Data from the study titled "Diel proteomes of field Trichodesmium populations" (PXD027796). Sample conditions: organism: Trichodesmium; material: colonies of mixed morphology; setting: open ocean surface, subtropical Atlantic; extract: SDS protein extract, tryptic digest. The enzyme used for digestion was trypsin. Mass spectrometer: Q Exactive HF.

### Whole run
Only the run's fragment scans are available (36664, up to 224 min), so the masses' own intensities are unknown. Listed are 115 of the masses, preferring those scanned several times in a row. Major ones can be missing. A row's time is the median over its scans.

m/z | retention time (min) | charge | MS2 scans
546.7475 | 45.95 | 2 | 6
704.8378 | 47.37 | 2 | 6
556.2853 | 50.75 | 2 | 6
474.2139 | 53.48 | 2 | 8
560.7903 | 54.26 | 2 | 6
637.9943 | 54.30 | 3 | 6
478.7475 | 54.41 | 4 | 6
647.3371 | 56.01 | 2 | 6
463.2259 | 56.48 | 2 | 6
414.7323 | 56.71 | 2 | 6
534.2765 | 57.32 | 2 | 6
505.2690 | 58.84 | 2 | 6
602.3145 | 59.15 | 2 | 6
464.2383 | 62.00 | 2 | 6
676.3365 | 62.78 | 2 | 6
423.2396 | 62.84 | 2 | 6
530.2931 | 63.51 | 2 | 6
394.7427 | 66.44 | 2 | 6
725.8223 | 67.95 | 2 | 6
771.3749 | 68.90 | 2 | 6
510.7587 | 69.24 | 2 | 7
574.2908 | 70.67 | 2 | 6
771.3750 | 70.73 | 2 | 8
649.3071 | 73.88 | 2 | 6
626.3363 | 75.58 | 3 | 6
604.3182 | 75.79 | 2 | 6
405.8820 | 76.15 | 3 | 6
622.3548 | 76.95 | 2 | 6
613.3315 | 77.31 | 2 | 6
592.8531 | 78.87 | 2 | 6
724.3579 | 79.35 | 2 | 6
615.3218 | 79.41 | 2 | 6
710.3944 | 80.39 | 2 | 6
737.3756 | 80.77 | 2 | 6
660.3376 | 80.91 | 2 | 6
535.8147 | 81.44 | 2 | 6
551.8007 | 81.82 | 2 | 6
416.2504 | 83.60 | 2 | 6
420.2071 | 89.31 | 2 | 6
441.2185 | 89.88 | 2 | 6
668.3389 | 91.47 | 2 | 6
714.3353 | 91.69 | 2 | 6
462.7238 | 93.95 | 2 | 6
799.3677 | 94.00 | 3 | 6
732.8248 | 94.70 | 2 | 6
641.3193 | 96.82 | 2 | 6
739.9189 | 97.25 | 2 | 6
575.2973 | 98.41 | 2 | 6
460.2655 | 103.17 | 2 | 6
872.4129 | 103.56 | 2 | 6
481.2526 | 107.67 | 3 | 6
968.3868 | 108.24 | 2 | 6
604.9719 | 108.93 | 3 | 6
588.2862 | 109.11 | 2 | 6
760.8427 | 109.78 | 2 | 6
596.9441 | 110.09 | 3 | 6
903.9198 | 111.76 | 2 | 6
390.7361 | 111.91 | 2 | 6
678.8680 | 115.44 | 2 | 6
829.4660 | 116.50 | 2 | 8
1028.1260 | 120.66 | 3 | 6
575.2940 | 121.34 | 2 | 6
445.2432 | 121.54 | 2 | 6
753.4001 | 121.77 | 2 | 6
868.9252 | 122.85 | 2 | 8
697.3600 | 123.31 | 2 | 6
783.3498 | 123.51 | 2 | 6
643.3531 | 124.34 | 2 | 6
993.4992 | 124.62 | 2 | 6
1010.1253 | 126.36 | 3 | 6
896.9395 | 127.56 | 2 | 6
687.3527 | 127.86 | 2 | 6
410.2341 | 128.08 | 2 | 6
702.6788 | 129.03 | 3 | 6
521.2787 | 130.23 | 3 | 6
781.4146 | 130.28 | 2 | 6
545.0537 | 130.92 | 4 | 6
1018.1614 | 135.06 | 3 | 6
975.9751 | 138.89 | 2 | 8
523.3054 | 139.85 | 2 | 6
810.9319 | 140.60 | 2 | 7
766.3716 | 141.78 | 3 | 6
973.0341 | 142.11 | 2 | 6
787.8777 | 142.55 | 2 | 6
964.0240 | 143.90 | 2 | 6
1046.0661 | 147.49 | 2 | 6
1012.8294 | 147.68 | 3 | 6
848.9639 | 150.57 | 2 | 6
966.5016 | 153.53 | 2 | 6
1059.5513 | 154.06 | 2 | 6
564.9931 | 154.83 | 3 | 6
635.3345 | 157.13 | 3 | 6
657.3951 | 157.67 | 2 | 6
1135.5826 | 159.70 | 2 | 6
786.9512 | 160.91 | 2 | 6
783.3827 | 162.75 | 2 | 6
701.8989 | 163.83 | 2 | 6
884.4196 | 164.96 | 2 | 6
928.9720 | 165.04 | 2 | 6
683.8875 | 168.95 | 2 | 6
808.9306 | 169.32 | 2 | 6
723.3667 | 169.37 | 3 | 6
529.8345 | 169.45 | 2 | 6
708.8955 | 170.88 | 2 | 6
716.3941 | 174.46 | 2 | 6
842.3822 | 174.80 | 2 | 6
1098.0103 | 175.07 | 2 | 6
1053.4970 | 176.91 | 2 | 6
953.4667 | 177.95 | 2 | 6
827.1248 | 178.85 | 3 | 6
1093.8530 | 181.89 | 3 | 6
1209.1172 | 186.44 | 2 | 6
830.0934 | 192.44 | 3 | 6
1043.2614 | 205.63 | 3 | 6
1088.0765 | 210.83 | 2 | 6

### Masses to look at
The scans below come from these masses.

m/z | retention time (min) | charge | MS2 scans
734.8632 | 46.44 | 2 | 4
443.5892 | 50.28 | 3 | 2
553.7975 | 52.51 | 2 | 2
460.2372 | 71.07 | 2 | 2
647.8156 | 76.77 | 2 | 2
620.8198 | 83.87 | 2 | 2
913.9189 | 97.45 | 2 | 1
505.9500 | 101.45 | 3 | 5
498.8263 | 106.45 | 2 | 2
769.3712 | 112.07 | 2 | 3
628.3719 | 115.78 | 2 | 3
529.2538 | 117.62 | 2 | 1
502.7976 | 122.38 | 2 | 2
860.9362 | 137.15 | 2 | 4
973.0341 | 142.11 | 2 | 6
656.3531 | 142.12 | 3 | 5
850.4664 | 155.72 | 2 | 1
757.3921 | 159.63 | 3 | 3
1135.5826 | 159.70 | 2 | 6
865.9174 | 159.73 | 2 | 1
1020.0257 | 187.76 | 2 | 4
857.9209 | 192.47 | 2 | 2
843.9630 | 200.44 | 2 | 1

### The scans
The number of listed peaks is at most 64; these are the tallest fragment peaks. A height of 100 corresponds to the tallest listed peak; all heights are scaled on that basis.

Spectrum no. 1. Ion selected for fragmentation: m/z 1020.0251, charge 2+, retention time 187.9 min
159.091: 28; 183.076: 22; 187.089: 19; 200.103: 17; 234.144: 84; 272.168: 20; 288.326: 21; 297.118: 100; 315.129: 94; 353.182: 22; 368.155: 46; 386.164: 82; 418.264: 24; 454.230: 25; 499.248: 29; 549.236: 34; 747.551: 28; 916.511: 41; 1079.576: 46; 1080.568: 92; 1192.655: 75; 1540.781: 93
Sequence: EANALGQYIYGEAQLAISK
Probability: 90%
Ion assignments: 297.12 is b3-H2O, 315.13 is b3, 1540.78 is y14, 234.14 is y2, 386.16 is b4, 1192.66 is y11, 1079.58 is y10, 368.16 is b4-H2O, 916.51 is y9, 499.25 is b5, 418.26 is y4, 183.08 is b2-H2O, 200.10 is internal-AQ

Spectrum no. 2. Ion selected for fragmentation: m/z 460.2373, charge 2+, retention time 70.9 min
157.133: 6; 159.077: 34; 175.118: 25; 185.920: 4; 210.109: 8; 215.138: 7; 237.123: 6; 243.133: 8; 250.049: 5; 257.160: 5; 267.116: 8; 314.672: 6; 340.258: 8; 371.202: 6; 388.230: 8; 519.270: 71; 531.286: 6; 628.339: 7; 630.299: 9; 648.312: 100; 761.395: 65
Sequence: SALEMNVR
Probability: 80%
Competing matches: SALELC[+57.0215]AR (15%)
Ion assignments (top candidate): 648.31 is y5, 519.27 is y4, 761.40 is y6, 159.08 is b2, 175.12 is y1, 630.30 is y5-H2O, 388.23 is y3, 243.13 is internal-LE, 215.14 is internal-LE-CO, 371.20 is y3-NH3, 257.16 is y2-NH3

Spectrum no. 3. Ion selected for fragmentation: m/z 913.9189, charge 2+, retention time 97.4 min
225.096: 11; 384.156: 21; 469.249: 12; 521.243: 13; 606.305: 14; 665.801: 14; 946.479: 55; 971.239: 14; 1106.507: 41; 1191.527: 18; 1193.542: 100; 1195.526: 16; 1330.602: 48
Sequence: YGYLHSC[+57.0215]PTNLGTGMR
Probability: 90%
Ion assignments: 1193.54 is y11, 946.48 is y9, 1330.60 is y12, 1106.51 is y10, 384.16 is b3, 665.80 is y12 2+

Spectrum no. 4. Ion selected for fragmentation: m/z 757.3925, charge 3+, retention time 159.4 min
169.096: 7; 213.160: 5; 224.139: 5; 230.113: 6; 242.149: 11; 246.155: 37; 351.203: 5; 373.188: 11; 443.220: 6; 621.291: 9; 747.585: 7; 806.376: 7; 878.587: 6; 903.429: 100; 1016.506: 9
Sequence: QLMPAVTIGNTQIPANPYDAR
Probability: 90%
Ion assignments: 903.43 is y8, 246.16 is y2, 242.15 is b2, 373.19 is b3, 1016.51 is y9, 621.29 is y5, 169.10 is internal-PA, 806.38 is y7, 230.11 is internal-TQ, 224.14 is b2-H2O

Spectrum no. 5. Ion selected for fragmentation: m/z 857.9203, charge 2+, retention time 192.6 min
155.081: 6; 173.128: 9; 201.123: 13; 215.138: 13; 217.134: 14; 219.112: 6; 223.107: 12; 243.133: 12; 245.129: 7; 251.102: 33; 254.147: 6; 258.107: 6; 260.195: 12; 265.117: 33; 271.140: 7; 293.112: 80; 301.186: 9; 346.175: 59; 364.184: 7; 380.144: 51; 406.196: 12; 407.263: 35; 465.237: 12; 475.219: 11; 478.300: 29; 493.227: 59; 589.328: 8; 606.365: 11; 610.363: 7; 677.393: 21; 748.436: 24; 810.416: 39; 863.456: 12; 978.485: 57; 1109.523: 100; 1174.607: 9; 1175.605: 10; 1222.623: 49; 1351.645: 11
Sequence: LSYEIMDDAAQAFLK
Probability: 99%
Ion assignments: 1109.52 is y10, 293.11 is internal-YE, 346.18 is b3-H2O, 493.23 is b4, 978.49 is y9, 380.14 is internal-SYE, 407.26 is y3, 265.12 is internal-YE-CO, 251.10 is internal-SY, 478.30 is y4, 748.44 is y7, 677.39 is y6, 217.13 is internal-IM-CO, 215.14 is internal-EI-CO, 201.12 is b2, 260.20 is y2, 223.11 is internal-SY-CO, 863.46 is y8, 406.20 is internal-YEI, 243.13 is internal-EI, 1351.65 is y12, 475.22 is b4-H2O, 173.13 is a2, 589.33 is y5-NH3, 364.18 is b3, 245.13 is internal-IM, 271.14 is internal-AAQ, 258.11 is internal-DAA, 219.11 is internal-AF

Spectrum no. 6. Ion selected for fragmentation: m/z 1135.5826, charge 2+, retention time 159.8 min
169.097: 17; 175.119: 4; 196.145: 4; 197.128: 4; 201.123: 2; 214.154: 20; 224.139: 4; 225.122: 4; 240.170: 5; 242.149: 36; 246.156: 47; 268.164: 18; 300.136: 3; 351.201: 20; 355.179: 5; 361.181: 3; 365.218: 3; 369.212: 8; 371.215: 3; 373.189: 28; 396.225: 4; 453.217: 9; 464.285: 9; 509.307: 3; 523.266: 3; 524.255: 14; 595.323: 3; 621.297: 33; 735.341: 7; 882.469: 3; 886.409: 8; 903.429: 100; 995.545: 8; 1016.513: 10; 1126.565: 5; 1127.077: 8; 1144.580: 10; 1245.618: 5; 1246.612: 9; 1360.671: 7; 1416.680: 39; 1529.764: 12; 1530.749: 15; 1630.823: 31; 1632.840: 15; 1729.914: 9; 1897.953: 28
The same neutral mass as scan 4, at another charge and at about the same time. Recurring here: that scan's b2, b3, y2, y5, y8 and y9.
Sequence: QLMPAVTIGNTQIPANPYDAR
Probability: 99%
Ion assignments: 903.43 is y8, 246.16 is y2, 1416.68 is y13, 242.15 is b2, 621.30 is y5, 1630.82 is y15, 1897.95 is y18, 373.19 is b3, 214.15 is a2, 268.16 is internal-PAV, 169.10 is internal-PA, 1632.84 is b16-NH3, 1529.76 is y14, 1144.58 is y10, 1016.51 is y9, 453.22 is b4-NH3, 1127.08 is precursor-NH3 2+, 369.21 is internal-PAVT, 886.41 is y8-NH3, 735.34 is y6, 1126.57 is precursor-H2O 2+, 355.18 is b3-H2O, 1245.62 is y11, 175.12 is y1, 224.14 is b2-H2O, 225.12 is b2-NH3, 396.23 is internal-IPAN, 361.18 is y3, 523.27 is b5-H2O, 300.14 is internal-MPA, 201.12 is internal-VT

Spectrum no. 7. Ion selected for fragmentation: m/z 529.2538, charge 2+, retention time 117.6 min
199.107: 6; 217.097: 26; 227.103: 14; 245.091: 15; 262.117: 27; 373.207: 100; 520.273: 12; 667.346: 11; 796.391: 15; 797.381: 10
Sequence: FNEFFPEK
Probability: 99%
Ion assignments: 373.21 is y3, 262.12 is b2, 245.09 is b2-NH3, 796.39 is y6, 227.10 is internal-PE, 520.27 is y4, 667.35 is y5, 199.11 is internal-PE-CO

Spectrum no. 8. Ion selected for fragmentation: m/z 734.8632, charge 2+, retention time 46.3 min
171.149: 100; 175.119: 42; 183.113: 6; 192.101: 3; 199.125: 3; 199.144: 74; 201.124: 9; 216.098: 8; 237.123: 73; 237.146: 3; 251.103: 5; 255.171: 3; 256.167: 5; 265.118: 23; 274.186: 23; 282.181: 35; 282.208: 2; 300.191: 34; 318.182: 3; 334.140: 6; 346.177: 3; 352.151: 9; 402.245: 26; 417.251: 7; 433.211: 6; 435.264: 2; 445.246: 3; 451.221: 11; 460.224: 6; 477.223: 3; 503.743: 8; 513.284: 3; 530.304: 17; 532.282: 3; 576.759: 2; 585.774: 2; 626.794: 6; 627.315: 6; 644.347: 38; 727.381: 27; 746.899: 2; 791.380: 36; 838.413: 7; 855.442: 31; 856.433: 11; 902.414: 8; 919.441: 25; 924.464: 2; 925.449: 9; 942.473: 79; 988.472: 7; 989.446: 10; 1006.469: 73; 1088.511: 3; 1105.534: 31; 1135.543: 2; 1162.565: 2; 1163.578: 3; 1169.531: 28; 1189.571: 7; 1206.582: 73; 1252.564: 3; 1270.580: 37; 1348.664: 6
Sequence: VVTYSQM[+15.9949]NQQVR
Probability: 99%
Ion assignments: 171.15 is a2, 942.47 is y8-CH4SO, 199.14 is b2, 237.12 is internal-TY-CO, 1006.47 is y8, 1206.58 is y10-CH4SO, 175.12 is y1, 644.35 is y5, 1270.58 is y10, 791.38 is y6, 282.18 is b3-H2O, 300.19 is b3, 855.44 is y7-CH4SO, 1105.53 is y9-CH4SO, 1169.53 is y9, 727.38 is y6-CH4SO, 402.25 is y3, 919.44 is y7, 274.19 is y2, 265.12 is internal-TY, 530.30 is y4, 451.22 is internal-VTYS, 989.45 is y8-NH3, 352.15 is internal-TYS, 201.12 is internal-VT, 503.74 is y8 2+, 216.10 is internal-SQ, 902.41 is y7-NH3, 627.32 is y5-NH3, 334.14 is internal-TYS-H2O, 626.79 is y10-H2O 2+, 460.22 is y7 2+, 183.11 is internal-VT-H2O, 251.10 is internal-YS, 445.25 is b4-H2O, 1252.56 is y10-H2O, 576.76 is y9-NH3 2+

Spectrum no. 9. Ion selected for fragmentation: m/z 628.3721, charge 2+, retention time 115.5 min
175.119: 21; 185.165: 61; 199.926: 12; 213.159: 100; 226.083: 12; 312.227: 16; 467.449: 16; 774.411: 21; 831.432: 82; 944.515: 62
Sequence: VLVLGGAEGATLR
Probability: 85%
Competing matches: none of these (15%)
Ion assignments: 213.16 is b2, 831.43 is y9, 944.52 is y10, 185.17 is a2, 175.12 is y1, 774.41 is y8, 312.23 is b3

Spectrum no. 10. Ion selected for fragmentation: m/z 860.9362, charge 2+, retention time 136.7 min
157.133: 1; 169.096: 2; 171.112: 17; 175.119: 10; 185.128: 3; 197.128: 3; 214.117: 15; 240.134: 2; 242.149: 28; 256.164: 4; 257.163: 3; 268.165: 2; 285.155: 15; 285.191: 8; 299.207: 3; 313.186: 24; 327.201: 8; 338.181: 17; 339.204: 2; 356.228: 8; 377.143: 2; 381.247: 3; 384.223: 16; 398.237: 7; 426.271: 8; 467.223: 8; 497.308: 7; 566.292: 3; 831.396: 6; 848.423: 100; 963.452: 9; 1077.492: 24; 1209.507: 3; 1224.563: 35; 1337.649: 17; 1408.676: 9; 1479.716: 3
Sequence: AVAAALFNDPNAVEYR
Probability: 99%
Ion assignments: 848.42 is y7, 1224.56 is y10, 242.15 is b3, 313.19 is b4, 1077.49 is y9, 171.11 is b2, 1337.65 is y11, 338.18 is y2, 384.22 is b5, 285.16 is internal-NAV, 214.12 is internal-AAA, 175.12 is y1, 963.45 is y8, 1408.68 is y12, 467.22 is y3, 327.20 is internal-AAAL, 285.19 is a4, 356.23 is a5, 497.31 is b6, 831.40 is y7-NH3, 256.16 is internal-AAL, 185.13 is internal-AL, 566.29 is y4, 1479.72 is y13, 377.14 is internal-FND, 157.13 is internal-AL-CO

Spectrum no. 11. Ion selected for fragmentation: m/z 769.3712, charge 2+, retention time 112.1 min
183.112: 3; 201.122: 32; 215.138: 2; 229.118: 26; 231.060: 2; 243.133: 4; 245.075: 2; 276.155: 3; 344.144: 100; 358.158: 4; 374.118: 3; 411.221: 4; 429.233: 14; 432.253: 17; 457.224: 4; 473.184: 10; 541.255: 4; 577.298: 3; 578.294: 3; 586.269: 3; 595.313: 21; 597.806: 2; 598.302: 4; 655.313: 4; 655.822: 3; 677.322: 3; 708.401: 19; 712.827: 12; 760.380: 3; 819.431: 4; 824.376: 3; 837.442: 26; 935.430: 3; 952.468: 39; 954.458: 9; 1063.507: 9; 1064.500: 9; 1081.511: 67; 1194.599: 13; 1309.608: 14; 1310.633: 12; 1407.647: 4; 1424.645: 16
Sequence: IDDIEDEIYREK
Probability: 99%
Ion assignments: 344.14 is b3, 1081.51 is y8, 952.47 is y7, 201.12 is a2, 837.44 is y6, 229.12 is b2, 595.31 is y4, 708.40 is y5, 432.25 is y3, 1424.65 is y11, 1309.61 is y10, 429.23 is a4, 1194.60 is y9, 712.83 is y11 2+, 473.18 is internal-DDIE, 1064.50 is y8-H2O isotope, 1063.51 is y8-H2O, 655.31 is y10 2+, 819.43 is y6-H2O, 243.13 is internal-IE, 457.22 is b4, 541.26 is y8 2+, 358.16 is internal-DIE, 935.43 is y7-NH3, 578.29 is y4-NH3, 577.30 is y4-H2O, 276.16 is y2, 586.27 is b5, 374.12 is internal-EDE, 597.81 is y9 2+, 231.06 is internal-DD, 245.08 is internal-ED, 215.14 is internal-IE-CO

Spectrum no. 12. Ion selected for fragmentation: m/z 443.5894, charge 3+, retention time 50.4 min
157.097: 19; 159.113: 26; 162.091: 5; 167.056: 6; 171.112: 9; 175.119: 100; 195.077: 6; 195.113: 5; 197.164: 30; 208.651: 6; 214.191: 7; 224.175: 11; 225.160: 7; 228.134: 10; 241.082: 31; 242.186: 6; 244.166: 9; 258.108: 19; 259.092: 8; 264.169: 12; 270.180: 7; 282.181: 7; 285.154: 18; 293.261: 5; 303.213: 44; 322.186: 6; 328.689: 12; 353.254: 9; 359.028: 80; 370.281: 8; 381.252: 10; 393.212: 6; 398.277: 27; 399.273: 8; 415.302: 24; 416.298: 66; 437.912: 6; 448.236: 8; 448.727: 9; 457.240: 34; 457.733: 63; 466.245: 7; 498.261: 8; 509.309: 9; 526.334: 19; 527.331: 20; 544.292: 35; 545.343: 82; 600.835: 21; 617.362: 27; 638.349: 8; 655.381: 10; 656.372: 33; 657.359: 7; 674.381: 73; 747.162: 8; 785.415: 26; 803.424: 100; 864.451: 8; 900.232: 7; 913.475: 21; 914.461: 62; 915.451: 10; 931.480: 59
Sequence: no peptide assigned

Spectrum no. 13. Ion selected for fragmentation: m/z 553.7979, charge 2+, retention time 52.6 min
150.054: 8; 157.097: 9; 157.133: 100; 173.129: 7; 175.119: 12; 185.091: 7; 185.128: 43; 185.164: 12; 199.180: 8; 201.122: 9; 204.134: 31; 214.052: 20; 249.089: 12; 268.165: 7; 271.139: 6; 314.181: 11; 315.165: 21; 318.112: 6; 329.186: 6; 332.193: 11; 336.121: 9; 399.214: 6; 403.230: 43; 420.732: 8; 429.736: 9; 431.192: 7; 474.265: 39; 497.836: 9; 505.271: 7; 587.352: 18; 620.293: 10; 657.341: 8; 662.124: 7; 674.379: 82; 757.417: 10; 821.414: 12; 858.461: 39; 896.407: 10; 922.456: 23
Sequence: AITM[+15.9949]SLAAQGK
Probability: 99%
Ion assignments: 157.13 is a2, 674.38 is y7, 185.13 is b2, 403.23 is y4, 474.27 is y5, 858.46 is y9-CH4SO, 204.13 is y2, 922.46 is y9, 315.17 is y3-NH3, 587.35 is y6, 821.41 is y8, 249.09 is internal-TM[+15.9949], 314.18 is y3-H2O, 332.19 is y3, 757.42 is y8-CH4SO, 201.12 is internal-SL, 336.12 is internal-TM[+15.9949]S, 173.13 is internal-SL-CO, 268.17 is b3-H2O, 318.11 is internal-TM[+15.9949]S-H2O, 329.19 is y7-NH3 2+, 271.14 is internal-AAQ

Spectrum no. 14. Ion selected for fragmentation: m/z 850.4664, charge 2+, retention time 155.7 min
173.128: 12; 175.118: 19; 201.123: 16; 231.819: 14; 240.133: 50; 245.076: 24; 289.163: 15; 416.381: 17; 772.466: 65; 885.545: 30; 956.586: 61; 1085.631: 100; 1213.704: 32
Sequence: EDIEKEALATLVVNR
Probability: 99%
Ion assignments: 1085.63 is y10, 772.47 is y7, 956.59 is y9, 885.55 is y8, 245.08 is b2, 175.12 is y1, 289.16 is y2

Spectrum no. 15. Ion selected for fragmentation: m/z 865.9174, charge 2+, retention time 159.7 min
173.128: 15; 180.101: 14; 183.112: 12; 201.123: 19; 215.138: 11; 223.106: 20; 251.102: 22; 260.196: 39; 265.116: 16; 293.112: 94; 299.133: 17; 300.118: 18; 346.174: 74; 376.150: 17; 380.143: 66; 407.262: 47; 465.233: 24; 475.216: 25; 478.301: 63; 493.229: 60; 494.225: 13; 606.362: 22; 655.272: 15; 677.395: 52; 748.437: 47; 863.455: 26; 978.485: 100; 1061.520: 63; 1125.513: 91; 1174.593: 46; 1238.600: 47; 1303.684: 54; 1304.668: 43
Against scan 5, the neutral mass is about 15.99 Da heavier. Recurring here: scan 5's b4, y2, y3, y4, y6, y7, y8 and y9. Shifted by that mass: that scan's y10 to 1125.51.
Sequence: LSYEIM[+15.9949]DDAAQAFLK
Probability: 99%
Ion assignments: 978.49 is y9, 293.11 is internal-YE, 1125.51 is y10, 346.17 is b3-H2O, 380.14 is internal-SYE, 1061.52 is y10-CH4SO, 478.30 is y4, 493.23 is b4, 677.40 is y6, 1238.60 is y11, 407.26 is y3, 748.44 is y7, 260.20 is y2, 863.46 is y8, 475.22 is b4-H2O, 465.23 is a4, 606.36 is y5, 251.10 is internal-SY, 223.11 is internal-SY-CO, 201.12 is b2, 376.15 is internal-IM[+15.9949]D, 265.12 is internal-YE-CO, 173.13 is a2, 183.11 is b2-H2O

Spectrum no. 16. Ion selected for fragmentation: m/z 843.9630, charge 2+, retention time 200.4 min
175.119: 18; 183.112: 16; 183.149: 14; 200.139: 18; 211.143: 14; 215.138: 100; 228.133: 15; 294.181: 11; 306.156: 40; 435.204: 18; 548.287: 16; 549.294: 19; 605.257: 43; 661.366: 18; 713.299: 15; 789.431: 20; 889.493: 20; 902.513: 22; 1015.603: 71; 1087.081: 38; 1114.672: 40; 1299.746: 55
Sequence: AAGSTGQVLLQLLEMR
Probability: 99%
Ion assignments: 1015.60 is y8, 1299.75 is y11, 1114.67 is y9, 306.16 is y2, 902.51 is y7, 789.43 is y6, 200.14 is internal-QV-CO, 435.20 is y3, 175.12 is y1, 661.37 is y5, 548.29 is y4, 228.13 is internal-QV

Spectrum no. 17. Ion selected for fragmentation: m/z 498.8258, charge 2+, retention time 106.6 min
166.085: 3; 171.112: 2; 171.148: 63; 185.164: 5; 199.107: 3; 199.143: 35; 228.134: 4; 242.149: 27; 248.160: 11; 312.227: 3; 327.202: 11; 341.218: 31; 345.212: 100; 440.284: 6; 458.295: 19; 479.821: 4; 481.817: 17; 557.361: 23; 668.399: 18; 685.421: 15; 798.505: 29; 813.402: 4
Sequence: VVIQVLPTK
Probability: 99%
Ion assignments: 345.21 is y3, 171.15 is a2, 199.14 is b2, 341.22 is internal-VIQ, 798.51 is y7, 242.15 is internal-IQ, 557.36 is y5, 458.30 is y4, 668.40 is y6-NH3, 685.42 is y6, 327.20 is y3-H2O, 248.16 is y2, 440.28 is b4, 228.13 is internal-QV, 199.11 is internal-PT, 312.23 is b3, 171.11 is internal-PT-CO

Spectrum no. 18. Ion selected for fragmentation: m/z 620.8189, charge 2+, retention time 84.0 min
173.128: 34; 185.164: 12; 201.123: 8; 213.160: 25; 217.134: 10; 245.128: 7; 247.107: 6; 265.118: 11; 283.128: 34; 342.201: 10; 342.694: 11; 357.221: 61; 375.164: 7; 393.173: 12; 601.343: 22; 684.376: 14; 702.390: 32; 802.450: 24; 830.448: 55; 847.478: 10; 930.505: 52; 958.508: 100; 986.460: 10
Sequence: TVRPFTQQYT
Probability: 99%
Ion assignments: 958.51 is b8, 357.22 is b3, 830.45 is b7, 283.13 is y2, 173.13 is a2, 702.39 is b6, 802.45 is a7, 601.34 is b5, 684.38 is b6-H2O, 393.17 is y3-H2O, 342.69 is b6-H2O 2+, 265.12 is y2-H2O, 217.13 is internal-PF-CO, 201.12 is b2, 245.13 is internal-PF

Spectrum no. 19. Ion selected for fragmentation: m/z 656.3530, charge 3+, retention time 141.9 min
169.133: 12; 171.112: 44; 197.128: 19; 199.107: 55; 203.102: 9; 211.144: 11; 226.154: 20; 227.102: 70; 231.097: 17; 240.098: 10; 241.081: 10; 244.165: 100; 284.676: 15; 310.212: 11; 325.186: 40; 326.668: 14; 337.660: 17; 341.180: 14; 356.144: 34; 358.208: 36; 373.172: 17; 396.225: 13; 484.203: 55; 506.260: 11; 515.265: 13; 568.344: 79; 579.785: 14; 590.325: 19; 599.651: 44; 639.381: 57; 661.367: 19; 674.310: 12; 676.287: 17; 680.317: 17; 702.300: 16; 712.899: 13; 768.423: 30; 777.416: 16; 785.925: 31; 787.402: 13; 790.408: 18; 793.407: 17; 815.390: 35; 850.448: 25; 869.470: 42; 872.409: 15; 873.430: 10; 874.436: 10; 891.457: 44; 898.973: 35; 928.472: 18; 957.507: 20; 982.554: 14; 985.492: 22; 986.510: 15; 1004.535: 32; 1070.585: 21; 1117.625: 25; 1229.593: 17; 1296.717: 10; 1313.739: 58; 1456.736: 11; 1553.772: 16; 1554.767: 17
Sequence: VAPEEQPVLLTEAPLNPK plus a sodium ion in place of a proton (+21.982 Da), site not determined
Probability: 90%
Ion assignments: 244.17 is y2, 568.34 is y5, 639.38 is y6, 599.65 is y16 3+, 171.11 is b2, 869.47 is y8, 325.19 is internal-QPV, 358.21 is y3, 898.97 is y16 2+, 785.93 is y14 2+, 768.42 is y7, 850.45 is y15 2+, 985.49 is b9, 226.15 is y2-H2O, 676.29 is b6, 777.42 is y14-NH3 2+, 284.68 is y5 2+, 872.41 is b8, 982.55 is y9, 341.18 is y3-NH3, 396.23 is internal-APLN, 310.21 is internal-PVL

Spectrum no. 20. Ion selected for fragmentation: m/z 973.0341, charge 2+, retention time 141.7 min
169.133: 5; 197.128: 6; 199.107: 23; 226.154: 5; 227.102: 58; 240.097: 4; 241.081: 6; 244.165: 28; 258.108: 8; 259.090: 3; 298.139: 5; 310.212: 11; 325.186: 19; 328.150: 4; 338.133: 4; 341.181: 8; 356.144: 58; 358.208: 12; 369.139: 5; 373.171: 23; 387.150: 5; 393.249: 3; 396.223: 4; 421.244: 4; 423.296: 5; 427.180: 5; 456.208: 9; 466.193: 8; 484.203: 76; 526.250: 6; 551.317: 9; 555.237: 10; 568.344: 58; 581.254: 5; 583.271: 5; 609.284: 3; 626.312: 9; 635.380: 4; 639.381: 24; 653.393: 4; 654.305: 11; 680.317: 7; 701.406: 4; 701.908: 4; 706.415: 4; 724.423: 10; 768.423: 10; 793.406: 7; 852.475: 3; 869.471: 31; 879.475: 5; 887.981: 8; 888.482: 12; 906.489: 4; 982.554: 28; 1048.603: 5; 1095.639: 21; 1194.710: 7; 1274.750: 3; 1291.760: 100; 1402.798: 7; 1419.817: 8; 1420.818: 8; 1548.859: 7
Relative to scan 19, this peptide measures about 21.98 Da lighter. The peaks in common include scan 19's y2, y3, y5, y6, y7, y8 and y9. Moved by the same mass, divided by the ion's charge: that scan's b6 to 654.31, y16 2+ to 887.98.
Sequence: VAPEEQPVLLTEAPLNPK
Probability: 99%
Ion assignments: 1291.76 is y12, 484.20 is internal-PEEQ, 227.10 is internal-PE, 356.14 is internal-PEE, 568.34 is y5, 869.47 is y8, 244.17 is y2, 982.55 is y9, 639.38 is y6, 199.11 is internal-PE-CO, 1095.64 is y10, 325.19 is internal-QPV, 358.21 is y3, 888.48 is y16 2+ isotope, 654.31 is b6, 310.21 is internal-PVL, 768.42 is y7, 551.32 is y5-NH3, 626.31 is a6, 887.98 is y16 2+, 1420.82 is y13 isotope, 341.18 is y3-NH3, 258.11 is internal-EQ, 1419.82 is y13, 1548.86 is y14, 1402.80 is y13-NH3, 1194.71 is y11, 241.08 is internal-EE-H2O, 197.13 is internal-PV, 526.25 is b5, 369.14 is internal-EEQ-H2O, 387.15 is internal-EEQ, 427.18 is internal-APEE, 298.14 is internal-APE, 423.30 is internal-PVLL, 226.15 is y2-H2O, 169.13 is internal-PV-CO, 879.48 is y16-NH3 2+, 581.25 is internal-PEEQP, 396.22 is internal-APLN, 701.91 is y13-H2O 2+ isotope, 240.10 is internal-EQ-H2O, 701.41 is y13-H2O 2+, 338.13 is internal-PEE-H2O, 259.09 is internal-EE

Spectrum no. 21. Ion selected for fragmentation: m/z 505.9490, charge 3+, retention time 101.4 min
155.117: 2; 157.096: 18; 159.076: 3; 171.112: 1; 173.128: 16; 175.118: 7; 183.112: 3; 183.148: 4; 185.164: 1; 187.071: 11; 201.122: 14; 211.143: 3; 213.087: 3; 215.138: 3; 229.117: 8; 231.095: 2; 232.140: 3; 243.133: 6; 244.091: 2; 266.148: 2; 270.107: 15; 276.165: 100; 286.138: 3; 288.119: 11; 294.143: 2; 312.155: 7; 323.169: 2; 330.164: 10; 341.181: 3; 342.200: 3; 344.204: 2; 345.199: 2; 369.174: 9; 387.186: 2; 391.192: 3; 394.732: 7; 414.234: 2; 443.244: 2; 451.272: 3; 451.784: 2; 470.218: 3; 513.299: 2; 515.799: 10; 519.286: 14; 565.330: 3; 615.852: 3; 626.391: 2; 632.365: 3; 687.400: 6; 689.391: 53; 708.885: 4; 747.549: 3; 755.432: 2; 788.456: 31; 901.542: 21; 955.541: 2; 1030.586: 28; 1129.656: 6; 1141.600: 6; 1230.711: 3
Sequence: VGETVELVGIKDTR
Probability: 99%
Ion assignments: 276.17 is y2, 689.39 is y6, 788.46 is y7, 1030.59 is y9, 901.54 is y8, 157.10 is b2, 173.13 is internal-TV-CO, 270.11 is internal-GET-H2O, 201.12 is internal-TV, 519.29 is y4, 187.07 is internal-GE, 288.12 is internal-GET, 330.16 is internal-ETV, 515.80 is y9 2+, 369.17 is b4-H2O, 229.12 is internal-VE, 312.16 is internal-ETV-H2O, 394.73 is y7 2+, 175.12 is y1, 243.13 is internal-EL, 1129.66 is y10, 708.89 is y13 2+, 215.14 is internal-EL-CO, 391.19 is y3, 213.09 is internal-ET-H2O, 451.27 is y8 2+, 159.08 is internal-GE-CO, 1230.71 is y11, 565.33 is y10 2+, 286.14 is b3, 342.20 is internal-VEL, 632.37 is y5, 615.85 is y11 2+, 183.11 is internal-TV-H2O, 231.10 is internal-ET, 387.19 is b4, 414.23 is internal-GIKD, 443.24 is internal-TVEL, 345.20 is y6 2+, 171.11 is internal-GI

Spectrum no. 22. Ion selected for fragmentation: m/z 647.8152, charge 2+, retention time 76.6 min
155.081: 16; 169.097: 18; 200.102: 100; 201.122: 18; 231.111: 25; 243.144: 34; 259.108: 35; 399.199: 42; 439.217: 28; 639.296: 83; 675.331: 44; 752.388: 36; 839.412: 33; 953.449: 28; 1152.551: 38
Sequence: AAGAANSLAEYEK
Probability: 99%
Ion assignments: 200.10 is b3, 639.30 is y5, 1152.55 is y11, 839.41 is y7, 439.22 is y3, 953.45 is y8, 201.12 is internal-SL

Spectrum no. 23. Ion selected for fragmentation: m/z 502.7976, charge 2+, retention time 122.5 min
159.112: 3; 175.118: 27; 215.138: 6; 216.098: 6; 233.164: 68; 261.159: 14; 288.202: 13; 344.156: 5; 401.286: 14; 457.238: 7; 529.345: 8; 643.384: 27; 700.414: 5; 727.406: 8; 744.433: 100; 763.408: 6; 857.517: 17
Sequence: FLTNQLLR
Probability: 99%
Ion assignments: 744.43 is y6, 233.16 is a2, 643.38 is y5, 175.12 is y1, 857.52 is y7, 261.16 is b2, 401.29 is y3, 288.20 is y2, 727.41 is y6-NH3, 529.35 is y4, 457.24 is internal-LTNQ, 216.10 is internal-TN, 215.14 is internal-LT, 344.16 is internal-TNQ

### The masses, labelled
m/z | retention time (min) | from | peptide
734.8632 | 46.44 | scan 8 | VVTYSQM[+15.9949]NQQVR
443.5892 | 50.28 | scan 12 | unlabelled
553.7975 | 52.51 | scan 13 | AITM[+15.9949]SLAAQGK
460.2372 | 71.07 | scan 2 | SALEMNVR (uncertain)
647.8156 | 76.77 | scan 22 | AAGAANSLAEYEK
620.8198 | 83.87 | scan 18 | TVRPFTQQYT
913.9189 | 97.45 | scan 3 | YGYLHSC[+57.0215]PTNLGTGMR
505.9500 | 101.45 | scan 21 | VGETVELVGIKDTR
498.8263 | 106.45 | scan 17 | VVIQVLPTK
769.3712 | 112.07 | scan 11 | IDDIEDEIYREK
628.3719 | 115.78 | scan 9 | VLVLGGAEGATLR
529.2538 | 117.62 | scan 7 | FNEFFPEK
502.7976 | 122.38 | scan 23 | FLTNQLLR
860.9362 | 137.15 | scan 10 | AVAAALFNDPNAVEYR
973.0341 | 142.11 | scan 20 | VAPEEQPVLLTEAPLNPK
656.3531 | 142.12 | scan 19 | VAPEEQPVLLTEAPLNPK and a sodium ion in place of a proton (+21.982 Da), position not fixed by the fragments
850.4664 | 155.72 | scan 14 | EDIEKEALATLVVNR
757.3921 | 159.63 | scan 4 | QLMPAVTIGNTQIPANPYDAR
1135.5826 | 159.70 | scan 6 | QLMPAVTIGNTQIPANPYDAR
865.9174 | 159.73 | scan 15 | LSYEIM[+15.9949]DDAAQAFLK
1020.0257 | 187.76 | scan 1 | EANALGQYIYGEAQLAISK
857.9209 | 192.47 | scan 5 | LSYEIMDDAAQAFLK
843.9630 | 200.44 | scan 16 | AAGSTGQVLLQLLEMR